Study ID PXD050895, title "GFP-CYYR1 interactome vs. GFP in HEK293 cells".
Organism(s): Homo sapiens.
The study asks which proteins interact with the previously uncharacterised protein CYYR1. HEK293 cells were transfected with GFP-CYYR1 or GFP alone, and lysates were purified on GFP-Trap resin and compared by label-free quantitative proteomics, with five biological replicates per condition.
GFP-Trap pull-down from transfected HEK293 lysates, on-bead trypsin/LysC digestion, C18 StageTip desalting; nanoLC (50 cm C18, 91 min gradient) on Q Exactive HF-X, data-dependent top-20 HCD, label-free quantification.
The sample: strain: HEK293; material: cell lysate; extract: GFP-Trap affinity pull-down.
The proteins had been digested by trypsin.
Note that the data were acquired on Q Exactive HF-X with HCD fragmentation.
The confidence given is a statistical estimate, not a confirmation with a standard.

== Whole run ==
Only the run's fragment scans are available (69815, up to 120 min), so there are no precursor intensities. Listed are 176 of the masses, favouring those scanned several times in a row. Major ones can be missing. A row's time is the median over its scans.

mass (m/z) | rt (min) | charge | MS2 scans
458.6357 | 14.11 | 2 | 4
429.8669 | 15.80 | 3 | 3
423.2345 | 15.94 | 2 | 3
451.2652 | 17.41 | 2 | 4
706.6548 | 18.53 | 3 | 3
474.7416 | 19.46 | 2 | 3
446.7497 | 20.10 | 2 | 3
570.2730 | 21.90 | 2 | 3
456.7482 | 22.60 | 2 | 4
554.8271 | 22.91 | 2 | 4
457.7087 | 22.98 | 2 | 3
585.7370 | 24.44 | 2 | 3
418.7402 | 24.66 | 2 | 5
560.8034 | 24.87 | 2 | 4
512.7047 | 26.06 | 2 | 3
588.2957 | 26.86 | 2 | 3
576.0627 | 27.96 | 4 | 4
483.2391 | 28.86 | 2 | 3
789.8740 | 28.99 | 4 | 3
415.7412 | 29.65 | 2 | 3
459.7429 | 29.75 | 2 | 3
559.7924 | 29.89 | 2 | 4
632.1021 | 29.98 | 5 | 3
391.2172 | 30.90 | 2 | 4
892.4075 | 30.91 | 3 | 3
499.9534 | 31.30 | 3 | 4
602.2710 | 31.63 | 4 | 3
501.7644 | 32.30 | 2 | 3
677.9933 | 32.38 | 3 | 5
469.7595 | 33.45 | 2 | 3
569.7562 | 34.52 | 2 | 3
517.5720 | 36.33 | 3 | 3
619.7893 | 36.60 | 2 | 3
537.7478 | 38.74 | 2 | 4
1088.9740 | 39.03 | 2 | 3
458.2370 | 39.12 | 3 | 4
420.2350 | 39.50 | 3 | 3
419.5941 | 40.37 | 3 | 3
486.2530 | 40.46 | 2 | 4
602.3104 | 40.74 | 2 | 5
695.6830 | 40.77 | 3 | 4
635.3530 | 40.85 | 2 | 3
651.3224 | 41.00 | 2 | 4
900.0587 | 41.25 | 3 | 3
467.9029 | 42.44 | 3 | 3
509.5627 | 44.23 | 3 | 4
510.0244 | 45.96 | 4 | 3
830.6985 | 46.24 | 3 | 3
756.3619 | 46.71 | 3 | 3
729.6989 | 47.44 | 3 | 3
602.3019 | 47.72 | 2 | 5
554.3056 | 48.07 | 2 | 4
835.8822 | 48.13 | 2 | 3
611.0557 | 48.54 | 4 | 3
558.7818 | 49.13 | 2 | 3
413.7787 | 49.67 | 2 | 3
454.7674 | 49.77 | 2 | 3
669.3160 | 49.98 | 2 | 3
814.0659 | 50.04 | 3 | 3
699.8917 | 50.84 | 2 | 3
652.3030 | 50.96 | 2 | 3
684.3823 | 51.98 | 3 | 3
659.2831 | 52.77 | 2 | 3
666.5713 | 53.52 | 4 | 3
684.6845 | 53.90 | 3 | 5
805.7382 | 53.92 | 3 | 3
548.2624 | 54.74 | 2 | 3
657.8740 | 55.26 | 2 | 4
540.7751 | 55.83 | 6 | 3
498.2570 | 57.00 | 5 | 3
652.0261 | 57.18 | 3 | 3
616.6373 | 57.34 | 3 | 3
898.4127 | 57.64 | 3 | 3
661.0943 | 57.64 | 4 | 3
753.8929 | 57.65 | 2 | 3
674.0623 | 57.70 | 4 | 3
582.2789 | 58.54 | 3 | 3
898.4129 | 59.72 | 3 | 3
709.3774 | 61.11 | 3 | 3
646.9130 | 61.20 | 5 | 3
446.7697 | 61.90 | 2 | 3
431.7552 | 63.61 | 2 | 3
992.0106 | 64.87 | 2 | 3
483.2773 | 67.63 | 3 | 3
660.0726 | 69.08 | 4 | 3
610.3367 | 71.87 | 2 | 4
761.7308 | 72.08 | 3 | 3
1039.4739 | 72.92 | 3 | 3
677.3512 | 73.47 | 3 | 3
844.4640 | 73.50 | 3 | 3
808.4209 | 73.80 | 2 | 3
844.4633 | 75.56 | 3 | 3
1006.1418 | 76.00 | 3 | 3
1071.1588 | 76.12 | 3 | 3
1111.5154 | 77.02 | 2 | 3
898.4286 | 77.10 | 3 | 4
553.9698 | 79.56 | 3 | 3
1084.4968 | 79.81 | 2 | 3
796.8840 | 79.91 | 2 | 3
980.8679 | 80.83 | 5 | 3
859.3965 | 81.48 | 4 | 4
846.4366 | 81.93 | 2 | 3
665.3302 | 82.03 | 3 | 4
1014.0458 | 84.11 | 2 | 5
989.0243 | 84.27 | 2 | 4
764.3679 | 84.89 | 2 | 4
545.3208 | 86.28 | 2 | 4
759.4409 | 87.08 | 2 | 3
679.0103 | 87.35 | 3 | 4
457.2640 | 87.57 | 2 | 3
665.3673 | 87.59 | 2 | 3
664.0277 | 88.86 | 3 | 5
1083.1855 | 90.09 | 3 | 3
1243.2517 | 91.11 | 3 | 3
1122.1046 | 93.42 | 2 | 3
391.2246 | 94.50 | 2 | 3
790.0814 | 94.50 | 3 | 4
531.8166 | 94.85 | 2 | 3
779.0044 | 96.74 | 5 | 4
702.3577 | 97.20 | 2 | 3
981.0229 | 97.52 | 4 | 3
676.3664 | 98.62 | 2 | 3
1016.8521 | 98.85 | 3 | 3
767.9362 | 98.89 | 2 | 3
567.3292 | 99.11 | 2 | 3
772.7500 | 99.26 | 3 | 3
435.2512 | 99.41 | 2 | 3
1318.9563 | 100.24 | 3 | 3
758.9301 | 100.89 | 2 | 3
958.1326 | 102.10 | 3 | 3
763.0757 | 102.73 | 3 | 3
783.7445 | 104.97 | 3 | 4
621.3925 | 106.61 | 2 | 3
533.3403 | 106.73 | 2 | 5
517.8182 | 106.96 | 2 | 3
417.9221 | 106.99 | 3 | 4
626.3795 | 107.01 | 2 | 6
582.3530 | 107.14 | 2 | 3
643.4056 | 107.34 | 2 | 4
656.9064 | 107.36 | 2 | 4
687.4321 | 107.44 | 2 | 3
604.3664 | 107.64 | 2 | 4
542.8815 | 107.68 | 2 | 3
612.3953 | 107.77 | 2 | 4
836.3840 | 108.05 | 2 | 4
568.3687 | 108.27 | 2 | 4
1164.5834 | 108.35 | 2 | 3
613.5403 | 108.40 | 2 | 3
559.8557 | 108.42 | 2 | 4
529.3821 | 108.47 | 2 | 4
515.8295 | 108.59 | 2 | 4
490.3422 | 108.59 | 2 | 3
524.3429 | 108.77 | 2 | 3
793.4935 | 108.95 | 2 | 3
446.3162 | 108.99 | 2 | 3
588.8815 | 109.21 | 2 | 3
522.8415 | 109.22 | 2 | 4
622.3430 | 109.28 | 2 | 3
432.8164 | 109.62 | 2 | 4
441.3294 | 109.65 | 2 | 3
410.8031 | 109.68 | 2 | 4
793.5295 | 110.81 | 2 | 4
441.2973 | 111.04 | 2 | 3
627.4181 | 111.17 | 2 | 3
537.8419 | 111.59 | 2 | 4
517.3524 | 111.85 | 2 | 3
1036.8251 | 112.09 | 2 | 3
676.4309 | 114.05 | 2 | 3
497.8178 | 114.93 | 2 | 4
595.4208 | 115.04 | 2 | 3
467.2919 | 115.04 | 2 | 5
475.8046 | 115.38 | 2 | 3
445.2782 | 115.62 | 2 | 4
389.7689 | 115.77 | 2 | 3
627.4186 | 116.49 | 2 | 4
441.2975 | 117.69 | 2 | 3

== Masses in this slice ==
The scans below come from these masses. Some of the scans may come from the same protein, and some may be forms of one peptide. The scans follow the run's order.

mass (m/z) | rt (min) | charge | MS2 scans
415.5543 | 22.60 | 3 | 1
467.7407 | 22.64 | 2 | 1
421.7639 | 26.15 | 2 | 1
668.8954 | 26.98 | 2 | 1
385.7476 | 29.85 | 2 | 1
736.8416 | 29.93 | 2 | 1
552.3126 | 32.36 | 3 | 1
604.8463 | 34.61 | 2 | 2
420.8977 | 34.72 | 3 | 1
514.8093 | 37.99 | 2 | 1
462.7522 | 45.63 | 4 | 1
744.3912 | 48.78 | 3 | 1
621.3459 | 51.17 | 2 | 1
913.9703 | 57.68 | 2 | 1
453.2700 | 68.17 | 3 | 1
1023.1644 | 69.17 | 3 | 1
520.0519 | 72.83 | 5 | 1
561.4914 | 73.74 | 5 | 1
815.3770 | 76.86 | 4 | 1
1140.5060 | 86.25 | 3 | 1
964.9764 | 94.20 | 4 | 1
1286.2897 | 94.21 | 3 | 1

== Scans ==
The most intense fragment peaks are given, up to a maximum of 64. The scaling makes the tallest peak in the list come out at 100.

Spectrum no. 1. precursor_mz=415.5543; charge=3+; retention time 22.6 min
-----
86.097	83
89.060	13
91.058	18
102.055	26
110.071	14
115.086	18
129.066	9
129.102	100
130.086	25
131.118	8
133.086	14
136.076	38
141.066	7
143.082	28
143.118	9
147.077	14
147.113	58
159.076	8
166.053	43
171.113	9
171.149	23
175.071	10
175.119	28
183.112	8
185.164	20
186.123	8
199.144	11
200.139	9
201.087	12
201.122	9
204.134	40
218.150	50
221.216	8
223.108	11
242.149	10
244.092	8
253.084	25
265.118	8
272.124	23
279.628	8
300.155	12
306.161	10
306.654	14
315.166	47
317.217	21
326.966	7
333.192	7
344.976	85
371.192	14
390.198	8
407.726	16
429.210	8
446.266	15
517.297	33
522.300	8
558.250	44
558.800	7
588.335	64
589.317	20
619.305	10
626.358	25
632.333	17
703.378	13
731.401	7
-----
Fragment ions: imm. E = 102.06, y1-H2O+ = 129.10, y1-NH3+ = 130.09, y1+ = 147.11, a2+ = 159.08, y2-H2O+ = 200.14, y2-NH3+ = 201.12, y2+ = 218.15, int. VAA = 242.15, int. AAE = 272.12, b5++ = 279.63, int. EVA = 300.16, b3+ = 315.17, y3+ = 317.22, int. EVAA = 371.19, b4+ = 429.21, y5+ = 517.30, b5+ = 558.25, y6+ = 588.34
Best hit: ADKNEVAAEVAK
Certainty: 99%
Protein: Methionine--tRNA ligase, cytoplasmic (MARS1, P56192)

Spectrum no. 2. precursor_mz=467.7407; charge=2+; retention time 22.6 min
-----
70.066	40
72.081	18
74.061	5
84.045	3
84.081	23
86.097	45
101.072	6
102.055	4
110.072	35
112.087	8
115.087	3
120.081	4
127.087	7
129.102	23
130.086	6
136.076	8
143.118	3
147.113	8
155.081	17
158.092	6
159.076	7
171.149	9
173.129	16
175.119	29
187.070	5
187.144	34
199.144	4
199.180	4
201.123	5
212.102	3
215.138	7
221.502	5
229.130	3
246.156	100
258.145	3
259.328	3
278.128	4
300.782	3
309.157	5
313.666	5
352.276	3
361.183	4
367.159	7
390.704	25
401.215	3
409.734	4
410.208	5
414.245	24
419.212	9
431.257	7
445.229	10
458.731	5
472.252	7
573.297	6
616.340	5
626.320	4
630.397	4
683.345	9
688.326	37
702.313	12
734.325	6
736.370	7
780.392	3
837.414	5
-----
Fragment ions: imm. P = 70.07, imm. R-NH3 = 112.09, a2+ = 127.09, b2+ = 155.08, y1-NH3+ = 158.09, y1+ = 175.12, int. GPG = 212.10, y2-NH3+ = 229.13, y2+ = 246.16, b4+ = 309.16, y6++ = 313.67, int. PGPD = 367.16, y8++ = 390.70, y9-H2O++ = 410.21, y4+ = 414.25, y9++ = 419.21, precursor-H2O++ = 458.73, y6+ = 626.32, y7+ = 683.35, y8+ = 780.39, y9+ = 837.41
Best hit: PGPGPDPAAR
Certainty: 99%
Protein: E3 ubiquitin-protein ligase TRIM65 (TRIM65, Q6PJ69)

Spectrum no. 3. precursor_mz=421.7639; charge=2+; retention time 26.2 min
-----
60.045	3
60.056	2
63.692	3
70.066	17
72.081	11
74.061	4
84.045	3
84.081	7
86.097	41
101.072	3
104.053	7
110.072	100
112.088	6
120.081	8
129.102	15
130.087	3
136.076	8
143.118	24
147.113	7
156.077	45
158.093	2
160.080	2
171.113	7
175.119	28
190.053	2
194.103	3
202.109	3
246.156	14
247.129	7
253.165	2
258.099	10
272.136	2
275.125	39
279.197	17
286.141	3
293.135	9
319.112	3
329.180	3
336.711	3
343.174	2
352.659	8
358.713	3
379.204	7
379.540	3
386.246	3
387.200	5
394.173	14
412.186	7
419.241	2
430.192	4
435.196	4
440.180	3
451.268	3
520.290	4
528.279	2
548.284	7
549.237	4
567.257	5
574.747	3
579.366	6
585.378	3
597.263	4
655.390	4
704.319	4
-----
Fragment ions: imm. V = 72.08, imm. L/I = 86.10, imm. R-NH3 = 112.09, a2+ = 143.12, y1-NH3+ = 158.09, b2+ = 171.11, y1+ = 175.12, y4++ = 279.20, b3+ = 286.14, y5++ = 336.71, y6++ = 386.25, y5-NH3+ = 655.39
Best hit: AVDLIRR
Certainty: 85%
Alternatives: something else (15%)
Protein: tRNA (guanine(26)-N(2))-dimethyltransferase (TRMT1, Q9NXH9)

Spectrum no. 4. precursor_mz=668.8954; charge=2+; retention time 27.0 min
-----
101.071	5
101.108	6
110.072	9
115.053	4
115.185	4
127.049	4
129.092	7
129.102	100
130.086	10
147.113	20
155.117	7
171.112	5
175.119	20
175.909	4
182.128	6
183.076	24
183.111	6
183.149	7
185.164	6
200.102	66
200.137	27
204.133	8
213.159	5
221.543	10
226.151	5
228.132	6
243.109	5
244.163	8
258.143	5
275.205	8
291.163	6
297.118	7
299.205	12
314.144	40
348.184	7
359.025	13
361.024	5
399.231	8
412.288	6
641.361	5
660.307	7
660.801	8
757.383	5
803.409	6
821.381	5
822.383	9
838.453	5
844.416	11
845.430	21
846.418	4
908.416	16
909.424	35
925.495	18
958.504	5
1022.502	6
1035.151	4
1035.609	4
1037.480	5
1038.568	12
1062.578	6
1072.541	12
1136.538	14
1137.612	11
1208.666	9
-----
Fragment ions: a1+ = 101.11, y1-H2O+ = 129.10, y1-NH3+ = 130.09, y1+ = 147.11, b2-H2O+ = 182.13, b2-NH3+ = 183.11, b2+ = 200.14, y2+ = 275.21, b3+ = 299.21, b4+ = 412.29, y7+ = 838.45, y8+ = 925.50, y9+ = 1038.57, b10+ = 1062.58, y11+ = 1208.67
Best hit: KAVISYTEGLKK
Certainty: 99%
Protein: Tetratricopeptide repeat protein 4 (TTC4, O95801)

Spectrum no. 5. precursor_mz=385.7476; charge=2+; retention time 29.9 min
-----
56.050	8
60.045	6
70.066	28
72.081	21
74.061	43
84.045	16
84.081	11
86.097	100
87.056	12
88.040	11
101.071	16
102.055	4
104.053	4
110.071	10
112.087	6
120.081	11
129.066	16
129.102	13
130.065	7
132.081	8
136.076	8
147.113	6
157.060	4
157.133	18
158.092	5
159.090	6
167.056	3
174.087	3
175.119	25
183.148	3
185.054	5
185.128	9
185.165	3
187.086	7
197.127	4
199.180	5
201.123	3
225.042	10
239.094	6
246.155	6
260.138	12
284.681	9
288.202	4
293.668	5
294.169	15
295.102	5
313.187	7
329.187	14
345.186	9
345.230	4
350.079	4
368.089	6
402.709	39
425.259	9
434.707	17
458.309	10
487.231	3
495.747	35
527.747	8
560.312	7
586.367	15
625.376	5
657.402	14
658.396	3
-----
Fragment ions: imm. V = 72.08, imm. Q-NH3 = 84.05, imm. L/I = 86.10, imm. Q = 101.07, imm. R-NH3 = 112.09, a2+ = 157.13, y1-NH3+ = 158.09, y1+ = 175.12, b2+ = 185.13, y2+ = 246.16, b3+ = 313.19, y4+ = 458.31, y5+ = 586.37, y6+ = 657.40
Best hit: IAQLVAR
Certainty: 98%
Protein: Tudor domain-containing protein 7 (TDRD7, Q8NHU6)

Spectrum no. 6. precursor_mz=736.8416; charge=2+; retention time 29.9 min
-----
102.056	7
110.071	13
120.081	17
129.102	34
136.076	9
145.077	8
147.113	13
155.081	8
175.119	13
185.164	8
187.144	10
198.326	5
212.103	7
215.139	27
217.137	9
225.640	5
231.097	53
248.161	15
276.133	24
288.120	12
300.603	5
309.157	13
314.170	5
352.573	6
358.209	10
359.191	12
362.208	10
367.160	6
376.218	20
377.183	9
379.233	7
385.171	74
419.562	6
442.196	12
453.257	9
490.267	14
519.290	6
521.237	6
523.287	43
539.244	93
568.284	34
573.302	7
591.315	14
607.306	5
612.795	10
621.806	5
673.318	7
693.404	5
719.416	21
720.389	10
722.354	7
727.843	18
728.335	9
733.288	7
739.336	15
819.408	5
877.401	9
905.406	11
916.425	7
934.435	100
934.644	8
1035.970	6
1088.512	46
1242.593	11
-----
Fragment ions: int. GP = 155.08, int. GPG = 212.10, y2+ = 231.10, y3+ = 288.12, int. PGPG = 309.16, y4-H2O+ = 367.16, y4+ = 385.17, y5+ = 442.20, b5+ = 453.26, y6-H2O+ = 521.24, y6+ = 539.24, b6+ = 568.28, b14-H2O++ = 612.80, b14++ = 621.81, b8+ = 722.35, precursor-H2O++ = 727.84, precursor-NH3++ = 728.34, b9+ = 819.41, y10+ = 905.41, b10-H2O+ = 916.43, b10+ = 934.44, b12+ = 1088.51, b14+ = 1242.59
Best hit: AGPARDPGPDPGPGPD
Certainty: 99%
Protein: E3 ubiquitin-protein ligase TRIM65 (TRIM65, Q6PJ69)

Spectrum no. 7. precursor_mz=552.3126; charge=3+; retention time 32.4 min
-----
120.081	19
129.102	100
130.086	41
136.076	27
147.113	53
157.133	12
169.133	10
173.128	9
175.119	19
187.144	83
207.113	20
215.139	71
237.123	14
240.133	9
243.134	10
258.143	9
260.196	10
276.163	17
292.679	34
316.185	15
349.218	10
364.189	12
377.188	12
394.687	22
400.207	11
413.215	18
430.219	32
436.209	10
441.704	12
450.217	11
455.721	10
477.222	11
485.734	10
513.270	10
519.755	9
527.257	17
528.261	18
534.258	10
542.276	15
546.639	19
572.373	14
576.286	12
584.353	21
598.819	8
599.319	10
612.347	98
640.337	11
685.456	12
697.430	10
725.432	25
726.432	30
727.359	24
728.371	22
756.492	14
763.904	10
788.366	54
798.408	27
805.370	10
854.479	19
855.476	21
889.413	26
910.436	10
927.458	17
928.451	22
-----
Fragment ions: y1-H2O+ = 129.10, y1-NH3+ = 130.09, y1+ = 147.11, b2-H2O+ = 240.13, b2+ = 258.14, y2+ = 260.20, b7-NH3++ = 441.70, b7++ = 450.22, b8-NH3++ = 477.22, b8++ = 485.73, b9++ = 542.28, precursor-NH3+++ = 546.64, y5+ = 572.37, b10++ = 598.82, b10++ M+1 = 599.32, y6+ = 685.46, y7+ = 756.49
Best hit: KERNQNEALLQAIK
Certainty: 99%
Protein: Tetratricopeptide repeat protein 4 (TTC4, O95801)
Probable second peptide in the scan: AIRDGVIEASINHEK (3+, m/z 551.30): y4+ = 527.26, b6+ = 612.35, y5+ = 640.34, y7+ = 798.41

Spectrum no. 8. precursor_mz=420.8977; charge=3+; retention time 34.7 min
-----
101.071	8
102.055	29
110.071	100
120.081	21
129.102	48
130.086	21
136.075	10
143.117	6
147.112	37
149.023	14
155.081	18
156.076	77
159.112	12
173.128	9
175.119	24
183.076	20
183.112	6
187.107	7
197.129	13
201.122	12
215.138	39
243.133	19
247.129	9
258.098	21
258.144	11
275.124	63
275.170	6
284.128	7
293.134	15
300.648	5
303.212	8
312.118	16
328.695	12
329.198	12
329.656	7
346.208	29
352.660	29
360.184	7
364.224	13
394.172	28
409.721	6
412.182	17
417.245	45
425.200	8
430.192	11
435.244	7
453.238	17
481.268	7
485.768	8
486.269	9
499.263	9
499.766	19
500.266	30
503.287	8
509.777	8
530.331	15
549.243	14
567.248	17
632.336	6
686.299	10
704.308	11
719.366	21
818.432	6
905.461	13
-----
Fragment ions: imm. E = 102.06, y1+ = 175.12, a2+ = 215.14, b2+ = 243.13, y2+ = 303.21, y6++ = 360.18, y7++ = 409.72, y8++ = 453.24, y4-NH3+ = 486.27, y4+ = 503.29, y9++ = 509.78, y5+ = 632.34, y6+ = 719.37, y7+ = 818.43, y8+ = 905.46
Best hit: IEISVSEAEKR
Certainty: 99%
Protein: Sorting nexin-4 (SNX4, O95219)

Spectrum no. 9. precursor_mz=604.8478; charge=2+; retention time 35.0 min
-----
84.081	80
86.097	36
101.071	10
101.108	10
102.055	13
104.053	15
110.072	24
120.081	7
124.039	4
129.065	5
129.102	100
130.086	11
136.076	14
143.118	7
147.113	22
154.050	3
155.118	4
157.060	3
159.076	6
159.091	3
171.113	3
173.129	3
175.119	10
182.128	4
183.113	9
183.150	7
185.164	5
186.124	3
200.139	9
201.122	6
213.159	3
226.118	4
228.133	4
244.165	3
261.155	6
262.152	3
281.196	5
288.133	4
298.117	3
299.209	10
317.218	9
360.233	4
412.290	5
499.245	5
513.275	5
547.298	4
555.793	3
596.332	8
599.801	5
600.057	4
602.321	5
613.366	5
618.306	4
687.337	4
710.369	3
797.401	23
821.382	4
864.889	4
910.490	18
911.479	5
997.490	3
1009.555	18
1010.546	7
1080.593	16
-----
Compared with scan 4, this peptide measures about 128.10 Da lighter. Recurring here: scan 4's b2+, b3+, b4+ and y1+. Shifted by that mass: that scan's y7+ to 710.37 (y6+ here), y8+ to 797.40 (y7+ here), y9+ to 910.49 (y8+ here), y11+ to 1080.59 (y10+ here).
Fragment ions: imm. K-NH3 = 84.08, imm. L/I = 86.10, a1+ = 101.11, imm. E = 102.06, y1-H2O+ = 129.10, y1-NH3+ = 130.09, imm. Y = 136.08, y1+ = 147.11, b2-H2O+ = 182.13, b2-NH3+ = 183.11, b2+ = 200.14, b3-H2O+ = 281.20, b3+ = 299.21, y3+ = 317.22, b4+ = 412.29, y5+ = 547.30, precursor-NH3++ = 596.33, y6+ = 710.37, y7+ = 797.40, y8+ = 910.49, y9+ = 1009.56, y10+ = 1080.59
Best hit: KAVISYTEGLK
Certainty: 99%
Protein: Tetratricopeptide repeat protein 4 (TTC4, O95801)

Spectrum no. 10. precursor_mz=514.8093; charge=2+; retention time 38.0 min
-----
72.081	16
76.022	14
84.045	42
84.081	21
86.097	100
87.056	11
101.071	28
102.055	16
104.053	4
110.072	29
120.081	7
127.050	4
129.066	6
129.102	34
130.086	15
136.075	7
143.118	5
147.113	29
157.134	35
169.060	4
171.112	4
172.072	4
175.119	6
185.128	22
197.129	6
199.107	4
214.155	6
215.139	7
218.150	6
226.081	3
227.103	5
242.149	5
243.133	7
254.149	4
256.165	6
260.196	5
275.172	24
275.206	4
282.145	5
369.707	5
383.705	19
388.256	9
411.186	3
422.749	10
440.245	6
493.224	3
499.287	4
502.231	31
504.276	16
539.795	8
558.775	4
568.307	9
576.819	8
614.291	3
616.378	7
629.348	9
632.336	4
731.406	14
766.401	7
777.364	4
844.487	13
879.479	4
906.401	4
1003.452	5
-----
Fragment ions: imm. E-H2O = 84.05, imm. K-NH3 = 84.08, imm. L/I = 86.10, imm. E = 102.06, y1-H2O+ = 129.10, y1-NH3+ = 130.09, y1+ = 147.11, a2+ = 157.13, b2+ = 185.13, y2+ = 260.20, y7++ = 422.75, y5+ = 616.38, y6+ = 731.41, y7+ = 844.49
Best hit: ALLDAERLK
Certainty: 99%
Protein: E3 ubiquitin-protein ligase TRIM65 (TRIM65, Q6PJ69)

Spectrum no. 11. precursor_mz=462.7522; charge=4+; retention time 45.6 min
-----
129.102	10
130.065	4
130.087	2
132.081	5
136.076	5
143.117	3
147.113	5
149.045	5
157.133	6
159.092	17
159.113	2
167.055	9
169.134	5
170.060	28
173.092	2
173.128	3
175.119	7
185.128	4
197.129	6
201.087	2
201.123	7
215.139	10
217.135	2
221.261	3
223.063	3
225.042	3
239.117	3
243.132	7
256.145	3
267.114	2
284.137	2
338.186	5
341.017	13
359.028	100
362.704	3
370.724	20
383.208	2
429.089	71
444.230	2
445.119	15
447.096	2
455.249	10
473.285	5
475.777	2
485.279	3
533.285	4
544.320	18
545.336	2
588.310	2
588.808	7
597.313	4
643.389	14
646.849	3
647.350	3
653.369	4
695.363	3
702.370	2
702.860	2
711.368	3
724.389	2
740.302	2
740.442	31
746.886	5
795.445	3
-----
Fragment ions: imm. Y = 136.08, y1+ = 175.12, a2+ = 215.14, b2+ = 243.13, y7++ = 475.78, y8++ = 533.29, y4+ = 545.34, y9-H2O++ = 588.31, y9++ = 597.31, y10++ = 646.85, y10++ M+1 = 647.35, y11-H2O++ = 702.37, y11-NH3++ = 702.86, y11++ = 711.37, y12++ = 746.89
Best hit: LELAEVQDNYKELKR
Certainty: 90%
Protein: Tax1-binding protein 1 (TAX1BP1, Q86VP1)

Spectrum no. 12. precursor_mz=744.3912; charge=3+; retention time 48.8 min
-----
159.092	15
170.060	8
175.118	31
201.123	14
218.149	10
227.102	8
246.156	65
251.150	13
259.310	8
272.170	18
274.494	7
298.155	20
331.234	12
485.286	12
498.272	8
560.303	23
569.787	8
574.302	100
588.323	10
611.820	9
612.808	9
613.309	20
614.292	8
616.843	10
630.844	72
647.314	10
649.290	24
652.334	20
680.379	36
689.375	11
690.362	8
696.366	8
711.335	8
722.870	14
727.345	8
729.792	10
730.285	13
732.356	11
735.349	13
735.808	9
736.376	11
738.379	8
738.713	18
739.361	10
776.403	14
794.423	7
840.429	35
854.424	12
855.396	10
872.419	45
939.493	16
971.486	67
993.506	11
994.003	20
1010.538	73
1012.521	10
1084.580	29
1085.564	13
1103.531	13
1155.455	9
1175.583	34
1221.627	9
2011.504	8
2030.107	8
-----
Fragment ions: y1+ = 175.12, y2+ = 246.16, int. HL = 251.15, b4+ = 498.27, b10++ = 574.30, b11++ = 630.84, y6+ = 647.31, b12++ = 680.38, y13++ = 696.37, y7-NH3+ = 727.35, precursor-H2O+++ = 738.38, precursor-NH3+++ = 738.71, b7+ = 840.43, y8-H2O+ = 854.42, y8-NH3+ = 855.40, y8+ = 872.42, b8+ = 939.49, y9+ = 971.49, b18++ = 993.51, b18++ M+1 = 994.00, b9+ = 1010.54, y10+ = 1084.58, y11+ = 1221.63
Best hit: RNVQLNDVAHLVQPSQADAR
Certainty: 99%
Protein: tRNA (guanine(26)-N(2))-dimethyltransferase (TRMT1, Q9NXH9)

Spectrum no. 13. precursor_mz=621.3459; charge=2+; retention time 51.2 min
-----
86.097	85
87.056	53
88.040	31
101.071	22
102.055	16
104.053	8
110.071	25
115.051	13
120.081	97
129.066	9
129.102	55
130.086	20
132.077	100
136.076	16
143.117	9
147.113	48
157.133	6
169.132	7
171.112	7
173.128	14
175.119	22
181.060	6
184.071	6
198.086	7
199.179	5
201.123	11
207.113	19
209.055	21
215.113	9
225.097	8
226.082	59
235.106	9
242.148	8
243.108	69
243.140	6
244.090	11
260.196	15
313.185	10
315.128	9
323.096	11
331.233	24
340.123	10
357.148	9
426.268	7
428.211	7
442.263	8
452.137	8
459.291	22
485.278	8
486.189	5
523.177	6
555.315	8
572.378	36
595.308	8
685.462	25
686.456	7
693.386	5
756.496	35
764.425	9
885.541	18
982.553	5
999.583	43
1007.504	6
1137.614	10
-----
Compared with scan 7, this peptide measures about 413.24 Da lighter. The peaks in common include scan 7's y1+, y2+, y5+, y6+ and y7+.
Fragment ions: imm. L/I = 86.10, a1+ = 87.06, imm. Q = 101.07, imm. E = 102.06, y1-H2O+ = 129.10, y1-NH3+ = 130.09, y1+ = 147.11, a2+ = 215.11, b2-H2O+ = 225.10, b2-NH3+ = 226.08, int. LQ = 242.15, b2+ = 243.11, int. NE = 244.09, y2+ = 260.20, int. LQA = 313.19, int. NEA = 315.13, y3+ = 331.23, b3-NH3+ = 340.12, b3+ = 357.15, int. ALLQ = 426.27, int. NEAL = 428.21, y4-NH3+ = 442.26, y4+ = 459.29, b4+ = 486.19, y10-H2O++ = 555.32, y5+ = 572.38, y6+ = 685.46, y7+ = 756.50, y8+ = 885.54, y9-NH3+ = 982.55, y9+ = 999.58
Best hit: NQNEALLQAIK
Certainty: 99%
Protein: Tetratricopeptide repeat protein 4 (TTC4, O95801)

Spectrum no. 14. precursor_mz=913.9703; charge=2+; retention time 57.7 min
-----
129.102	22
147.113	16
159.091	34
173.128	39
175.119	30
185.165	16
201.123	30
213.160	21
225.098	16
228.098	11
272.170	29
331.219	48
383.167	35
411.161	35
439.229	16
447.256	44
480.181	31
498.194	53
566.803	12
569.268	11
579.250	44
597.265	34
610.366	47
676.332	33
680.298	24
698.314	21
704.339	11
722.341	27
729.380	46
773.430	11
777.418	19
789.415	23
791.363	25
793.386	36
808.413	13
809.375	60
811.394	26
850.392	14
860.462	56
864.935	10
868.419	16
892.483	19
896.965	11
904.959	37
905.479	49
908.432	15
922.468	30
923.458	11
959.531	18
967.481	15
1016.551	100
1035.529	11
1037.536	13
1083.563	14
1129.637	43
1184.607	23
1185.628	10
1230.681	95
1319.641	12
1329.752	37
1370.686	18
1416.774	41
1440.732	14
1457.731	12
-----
Fragment ions: int. VT-CO = 173.13, y1+ = 175.12, int. VT = 201.12, int. HS = 225.10, y2+ = 272.17, a4+ = 383.17, b4+ = 411.16, b5-H2O+ = 480.18, b5+ = 498.19, a6+ = 569.27, b6-H2O+ = 579.25, b6+ = 597.27, y5+ = 610.37, b7-H2O+ = 680.30, b7+ = 698.31, y6+ = 773.43, y14++ = 777.42, b8-H2O+ = 793.39, b8+ = 811.39, y7+ = 860.46, b9+ = 868.42, precursor-H2O++ = 904.96, y8+ = 959.53, b10+ = 967.48, y9+ = 1016.55, y10+ = 1129.64, y11+ = 1230.68, y12+ = 1329.75, y13+ = 1416.77
Best hit: ASDHSVTLGVSYPQLPR
Certainty: 99%
Protein: E3 ubiquitin-protein ligase TRIM65 (TRIM65, Q6PJ69)

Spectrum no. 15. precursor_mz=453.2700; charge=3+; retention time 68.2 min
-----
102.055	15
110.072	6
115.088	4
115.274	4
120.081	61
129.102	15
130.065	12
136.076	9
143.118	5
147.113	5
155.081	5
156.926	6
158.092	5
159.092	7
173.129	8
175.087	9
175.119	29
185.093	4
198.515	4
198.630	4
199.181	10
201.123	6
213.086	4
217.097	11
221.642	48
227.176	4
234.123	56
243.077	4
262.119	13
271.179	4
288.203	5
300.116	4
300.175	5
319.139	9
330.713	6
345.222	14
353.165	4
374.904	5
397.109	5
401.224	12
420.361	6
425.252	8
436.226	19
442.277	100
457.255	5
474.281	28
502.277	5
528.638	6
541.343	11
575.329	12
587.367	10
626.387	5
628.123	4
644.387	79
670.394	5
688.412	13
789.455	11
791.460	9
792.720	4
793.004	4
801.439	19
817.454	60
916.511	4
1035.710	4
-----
Fragment ions: imm. E = 102.06, imm. F = 120.08, int. PG = 155.08, y1-NH3+ = 158.09, a2+ = 173.13, y1+ = 175.12, b2+ = 201.12, y4++ = 221.64, y5++ = 271.18, y2+ = 288.20, y3+ = 345.22, y4-NH3+ = 425.25, y4+ = 442.28, y5+ = 541.34, b5+ = 575.33, y6+ = 670.39, b6+ = 688.41, b7+ = 817.45
Best hit: SIRFALEVPGLR
Certainty: 99%
Protein: tRNA (guanine(26)-N(2))-dimethyltransferase (TRMT1, Q9NXH9)
Probable second peptide in the scan: NFGIWLR (2+, m/z 453.25): b2+ = 262.12, b3+ = 319.14, y3+ = 474.28, y4+ = 587.37, y5+ = 644.39, y6+ = 791.46

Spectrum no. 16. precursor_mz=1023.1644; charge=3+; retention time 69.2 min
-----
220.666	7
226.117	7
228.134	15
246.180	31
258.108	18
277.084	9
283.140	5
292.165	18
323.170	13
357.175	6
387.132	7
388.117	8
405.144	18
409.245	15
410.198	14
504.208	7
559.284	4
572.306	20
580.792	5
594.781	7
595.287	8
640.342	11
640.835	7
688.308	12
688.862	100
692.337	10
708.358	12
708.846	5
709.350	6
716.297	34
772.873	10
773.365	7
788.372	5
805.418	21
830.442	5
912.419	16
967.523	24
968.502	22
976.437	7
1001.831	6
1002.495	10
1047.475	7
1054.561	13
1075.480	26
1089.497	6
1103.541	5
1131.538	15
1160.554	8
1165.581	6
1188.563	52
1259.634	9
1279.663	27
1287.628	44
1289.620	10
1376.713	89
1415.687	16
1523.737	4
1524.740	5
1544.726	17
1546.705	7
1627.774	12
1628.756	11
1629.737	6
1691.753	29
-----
Fragment ions: b3-H2O+ = 226.12, int. VQ = 228.13, y2+ = 246.18, int. QE = 258.11, int. EM[Oxidation] = 277.08, int. PAN = 283.14, int. YK = 292.17, int. PPQ = 323.17, int. VQE = 357.18, int. QEM[Oxidation]-H2O = 387.13, int. QEM[Oxidation] = 405.14, y3+ = 409.25, b5-H2O+ = 504.21, int. PANIY = 559.28, y4+ = 572.31, b11++ = 594.78, b11++ M+1 = 595.29, y11++ = 640.34, y12++ = 688.86, b13++ = 708.36, b7+ = 716.30, b14++ = 772.87, b9+ = 912.42, y8+ = 967.52, precursor-CH4SO+++ = 1001.83, y9+ = 1054.56, b10+ = 1075.48, y10-NH3+ = 1165.58, b11+ = 1188.56, a12+ = 1259.63, y11+ = 1279.66, b12+ = 1287.63, y12+ = 1376.71, b13+ = 1415.69, y13+ = 1523.74, y13+ M+1 = 1524.74, b14+ = 1544.73, b15-CH4SO+ = 1627.77, b15+ = 1691.75
Best hit: VSGDYGHPVYIVQEM[Oxidation]PPQSPANIYYKV
Certainty: 99%
Protein: Ephrin-B2 (EFNB2, P52799) (or a close relative)

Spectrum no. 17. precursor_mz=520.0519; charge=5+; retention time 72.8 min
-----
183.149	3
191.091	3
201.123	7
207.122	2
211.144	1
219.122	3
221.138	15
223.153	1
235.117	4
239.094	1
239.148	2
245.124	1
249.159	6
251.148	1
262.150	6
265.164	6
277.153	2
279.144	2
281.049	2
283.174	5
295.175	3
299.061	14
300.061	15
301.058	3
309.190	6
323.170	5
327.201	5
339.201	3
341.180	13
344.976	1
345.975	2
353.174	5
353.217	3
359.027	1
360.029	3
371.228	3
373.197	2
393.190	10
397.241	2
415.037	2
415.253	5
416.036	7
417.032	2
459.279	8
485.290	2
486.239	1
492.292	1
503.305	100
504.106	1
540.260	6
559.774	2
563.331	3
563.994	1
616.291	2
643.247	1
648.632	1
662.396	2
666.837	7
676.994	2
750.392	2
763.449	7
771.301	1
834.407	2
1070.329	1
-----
Fragment ions: y2-NH3+ = 245.12, y2+ = 262.15, y3+ = 393.19, y4+ = 540.26, b6+ = 643.25, b16+++ = 648.63, y6+ = 750.39, b7+ = 771.30
Best hit: GGFHEDQWEKEFEKVPLFMSR
Certainty: 90%
Protein: Tetratricopeptide repeat protein 4 (TTC4, O95801)

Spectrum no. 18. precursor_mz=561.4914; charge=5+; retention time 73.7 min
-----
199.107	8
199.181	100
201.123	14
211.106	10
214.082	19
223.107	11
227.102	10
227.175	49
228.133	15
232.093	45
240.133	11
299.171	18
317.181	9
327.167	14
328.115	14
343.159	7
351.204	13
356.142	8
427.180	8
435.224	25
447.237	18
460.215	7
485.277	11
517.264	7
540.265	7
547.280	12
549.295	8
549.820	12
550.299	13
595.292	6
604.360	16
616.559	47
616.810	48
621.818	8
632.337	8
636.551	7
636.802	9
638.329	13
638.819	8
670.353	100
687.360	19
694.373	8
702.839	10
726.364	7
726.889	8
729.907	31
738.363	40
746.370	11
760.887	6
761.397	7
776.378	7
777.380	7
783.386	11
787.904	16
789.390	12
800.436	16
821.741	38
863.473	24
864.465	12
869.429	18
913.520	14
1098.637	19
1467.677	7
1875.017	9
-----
Fragment ions: no assignments
Best hit: unidentified

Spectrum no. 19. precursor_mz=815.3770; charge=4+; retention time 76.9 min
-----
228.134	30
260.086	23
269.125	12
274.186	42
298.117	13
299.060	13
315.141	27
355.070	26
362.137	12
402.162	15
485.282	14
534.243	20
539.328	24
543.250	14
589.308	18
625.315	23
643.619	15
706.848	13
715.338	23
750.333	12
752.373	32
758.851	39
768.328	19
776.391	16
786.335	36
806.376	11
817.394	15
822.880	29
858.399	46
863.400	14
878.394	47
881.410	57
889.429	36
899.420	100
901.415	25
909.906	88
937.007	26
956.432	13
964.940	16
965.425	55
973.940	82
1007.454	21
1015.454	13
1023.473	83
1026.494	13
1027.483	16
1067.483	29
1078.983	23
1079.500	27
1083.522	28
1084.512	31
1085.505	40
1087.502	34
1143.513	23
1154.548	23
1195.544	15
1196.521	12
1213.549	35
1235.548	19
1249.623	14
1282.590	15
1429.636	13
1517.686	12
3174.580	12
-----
Fragment ions: int. QV = 228.13, b4+ = 269.13, y2+ = 274.19, y4+ = 589.31, y11++ = 715.34, y12-NH3++ = 750.33, y5+ = 752.37, y12++ = 758.85, b9-H2O+ = 768.33, b9+ = 786.34, y13++ = 822.88, y14++ = 858.40, b10-H2O+ = 881.41, y6+ = 889.43, b10+ = 899.42, y15++ = 909.91, y16-H2O++ = 964.94, y16-NH3++ = 965.43, y16++ = 973.94, y17++ = 1023.47, y7+ = 1026.49, b11-H2O+ = 1067.48, y18-NH3++ = 1078.98, y8+ = 1083.52, b11+ = 1085.51, y18++ = 1087.50, y9+ = 1154.55, b12-H2O+ = 1195.54, b12-NH3+ = 1196.52, b12+ = 1213.55, y10+ = 1282.59
Best hit: GPGGPGSFELWQVQCAQSFQAGHHYWEVR
Certainty: 98%
Protein: E3 ubiquitin-protein ligase TRIM65 (TRIM65, Q6PJ69)

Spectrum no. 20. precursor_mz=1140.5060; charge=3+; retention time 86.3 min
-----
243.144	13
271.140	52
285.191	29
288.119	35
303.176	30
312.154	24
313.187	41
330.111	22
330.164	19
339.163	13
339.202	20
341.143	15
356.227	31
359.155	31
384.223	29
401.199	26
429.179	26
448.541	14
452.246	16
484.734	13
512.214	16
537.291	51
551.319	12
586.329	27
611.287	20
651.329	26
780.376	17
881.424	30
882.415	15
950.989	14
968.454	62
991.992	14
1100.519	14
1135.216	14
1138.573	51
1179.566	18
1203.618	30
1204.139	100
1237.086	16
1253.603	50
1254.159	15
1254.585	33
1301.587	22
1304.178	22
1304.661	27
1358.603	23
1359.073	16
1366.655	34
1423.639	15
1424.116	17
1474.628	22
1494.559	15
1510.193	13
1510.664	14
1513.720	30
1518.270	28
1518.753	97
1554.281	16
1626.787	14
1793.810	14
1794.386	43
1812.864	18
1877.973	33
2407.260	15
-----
Fragment ions: int. SEA = 288.12, y3+ = 303.18, b3-H2O+ = 312.15, b3+ = 330.16, int. ENP = 341.14, int. SEAA = 359.16, b4+ = 401.20, y9++ = 484.73, y5+ = 537.29, y6+ = 651.33, y7+ = 780.38, y8+ = 881.42, y9+ = 968.45, y19++ = 991.99, y11+ = 1138.57, y12+ = 1253.60, y26++ = 1358.60, y13+ = 1366.66, y28++ = 1474.63, b15+ = 1494.56, y29++ = 1510.19, y14+ = 1513.72, y17+ = 1812.86
Best hit: LSEAACEDEDSASEGLGELFLDGLSTENPHGAR
Certainty: 99%
Protein: Tetratricopeptide repeat protein 4 (TTC4, O95801)

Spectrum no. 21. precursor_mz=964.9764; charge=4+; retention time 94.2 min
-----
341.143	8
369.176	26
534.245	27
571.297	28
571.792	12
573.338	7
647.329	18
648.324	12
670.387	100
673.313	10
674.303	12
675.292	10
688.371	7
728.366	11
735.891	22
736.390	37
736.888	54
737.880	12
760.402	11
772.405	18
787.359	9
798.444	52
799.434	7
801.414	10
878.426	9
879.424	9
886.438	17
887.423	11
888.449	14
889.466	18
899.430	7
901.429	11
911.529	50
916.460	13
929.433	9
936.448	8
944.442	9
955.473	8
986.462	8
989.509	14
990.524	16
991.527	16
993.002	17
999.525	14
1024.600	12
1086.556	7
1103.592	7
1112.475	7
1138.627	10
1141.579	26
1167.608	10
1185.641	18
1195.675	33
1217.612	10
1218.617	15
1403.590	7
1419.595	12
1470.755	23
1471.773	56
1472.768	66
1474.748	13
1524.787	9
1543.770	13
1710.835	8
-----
Fragment ions: y10++ = 571.30, y5+ = 573.34, b7+ = 674.30, y6+ = 688.37, y16-H2O++ = 887.42, y8-NH3+ = 899.43, b9+ = 901.43, y8+ = 916.46, y10+ = 1141.58
Best hit: AGVDYAPNLPPFPSPADVKETMTPGYPQDLDIIDGR
Certainty: 60%
Alternatives: something else (40%)
Protein: Tensin-3 (TNS3, Q68CZ2), if the peptide is right
Probable second peptide in the scan: VADKTGSINISVWDDVGNLIQPGDIIR (3+, m/z 965.84): y6+ = 670.39, y7+ = 798.44, y8+ = 911.53, b12+ = 1185.64, y11+ = 1195.68, y14+ = 1524.79

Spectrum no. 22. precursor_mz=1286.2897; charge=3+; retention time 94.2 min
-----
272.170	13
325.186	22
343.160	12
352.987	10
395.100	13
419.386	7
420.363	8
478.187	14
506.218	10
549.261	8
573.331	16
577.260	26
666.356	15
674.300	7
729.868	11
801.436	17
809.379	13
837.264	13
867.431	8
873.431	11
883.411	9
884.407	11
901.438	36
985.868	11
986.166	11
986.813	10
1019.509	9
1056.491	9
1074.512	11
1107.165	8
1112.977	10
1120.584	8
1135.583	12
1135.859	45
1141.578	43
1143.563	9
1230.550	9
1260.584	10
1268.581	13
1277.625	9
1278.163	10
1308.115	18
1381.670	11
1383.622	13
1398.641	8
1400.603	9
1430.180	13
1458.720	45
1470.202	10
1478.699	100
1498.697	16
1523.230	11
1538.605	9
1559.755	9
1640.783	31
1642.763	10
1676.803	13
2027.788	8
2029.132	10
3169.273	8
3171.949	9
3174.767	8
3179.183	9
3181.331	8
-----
Fragment ions: int. PNL = 325.19, b4+ = 343.16, b5+ = 506.22, a6+ = 549.26, y5+ = 573.33, b6+ = 577.26, int. PNLPPF = 666.36, b7+ = 674.30, y13++ = 729.87, y7+ = 801.44, b9-H2O+ = 883.41, b9-NH3+ = 884.41, b9+ = 901.44, y19++ = 1074.51, y10+ = 1141.58, b25-NH3++ = 1268.58, y24++ = 1308.12, y25++ = 1381.67, b27-NH3++ = 1398.64, y26++ = 1430.18, y13+ = 1458.72, y27-NH3++ = 1470.20, y27++ = 1478.70, y14+ = 1559.76, y30++ = 1640.78, b31++ = 1642.76
Best hit: AGVDYAPNLPPFPSPADVKETMTPGYPQDLDIIDGR
Certainty: 90%
Protein: Tensin-3 (TNS3, Q68CZ2)

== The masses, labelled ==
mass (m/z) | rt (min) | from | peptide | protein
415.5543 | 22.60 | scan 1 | ADKNEVAAEVAK | MARS1
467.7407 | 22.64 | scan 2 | PGPGPDPAAR | TRIM65
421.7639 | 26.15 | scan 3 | AVDLIRR | TRMT1
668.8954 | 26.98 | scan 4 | KAVISYTEGLKK | TTC4
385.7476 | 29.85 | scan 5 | IAQLVAR | TDRD7
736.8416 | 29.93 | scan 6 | AGPARDPGPDPGPGPD | TRIM65
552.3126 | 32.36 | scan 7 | KERNQNEALLQAIK | TTC4
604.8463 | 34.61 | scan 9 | KAVISYTEGLK | TTC4
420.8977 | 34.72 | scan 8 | IEISVSEAEKR | SNX4
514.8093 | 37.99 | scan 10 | ALLDAERLK | TRIM65
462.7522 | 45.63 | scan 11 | LELAEVQDNYKELKR | TAX1BP1
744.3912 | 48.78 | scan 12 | RNVQLNDVAHLVQPSQADAR | TRMT1
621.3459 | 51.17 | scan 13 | NQNEALLQAIK | TTC4
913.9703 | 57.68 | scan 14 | ASDHSVTLGVSYPQLPR | TRIM65
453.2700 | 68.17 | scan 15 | SIRFALEVPGLR | TRMT1
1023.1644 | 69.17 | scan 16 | VSGDYGHPVYIVQEM[Oxidation]PPQSPANIYYKV | EFNB2 (or a close relative)
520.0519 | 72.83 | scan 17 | GGFHEDQWEKEFEKVPLFMSR | TTC4
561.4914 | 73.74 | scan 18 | unlabelled | -
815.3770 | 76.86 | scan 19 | GPGGPGSFELWQVQCAQSFQAGHHYWEVR | TRIM65
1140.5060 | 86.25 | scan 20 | LSEAACEDEDSASEGLGELFLDGLSTENPHGAR | TTC4
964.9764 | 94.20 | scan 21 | AGVDYAPNLPPFPSPADVKETMTPGYPQDLDIIDGR (uncertain) | TNS3, if the peptide is right
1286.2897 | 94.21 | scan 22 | AGVDYAPNLPPFPSPADVKETMTPGYPQDLDIIDGR | TNS3

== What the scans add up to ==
- Scans 2, 6, 10, 14 and 19: 5 peptides of E3 ubiquitin-protein ligase TRIM65 (TRIM65, Q6PJ69). These scans cover residues 75-94, 128-136 and 361-406 of its 517 residues.
- Scans 3, 12 and 15: 3 peptides of tRNA (guanine(26)-N(2))-dimethyltransferase (TRMT1, Q9NXH9). These scans cover residues 167-178 and 189-214 of its 659 residues.
- Scans 4, 7, 9, 13, 17 and 20: 6 peptides of Tetratricopeptide repeat protein 4 (TTC4, O95801). These scans cover residues 28-48, 97-108, 214-227 and 233-265 of its 387 residues.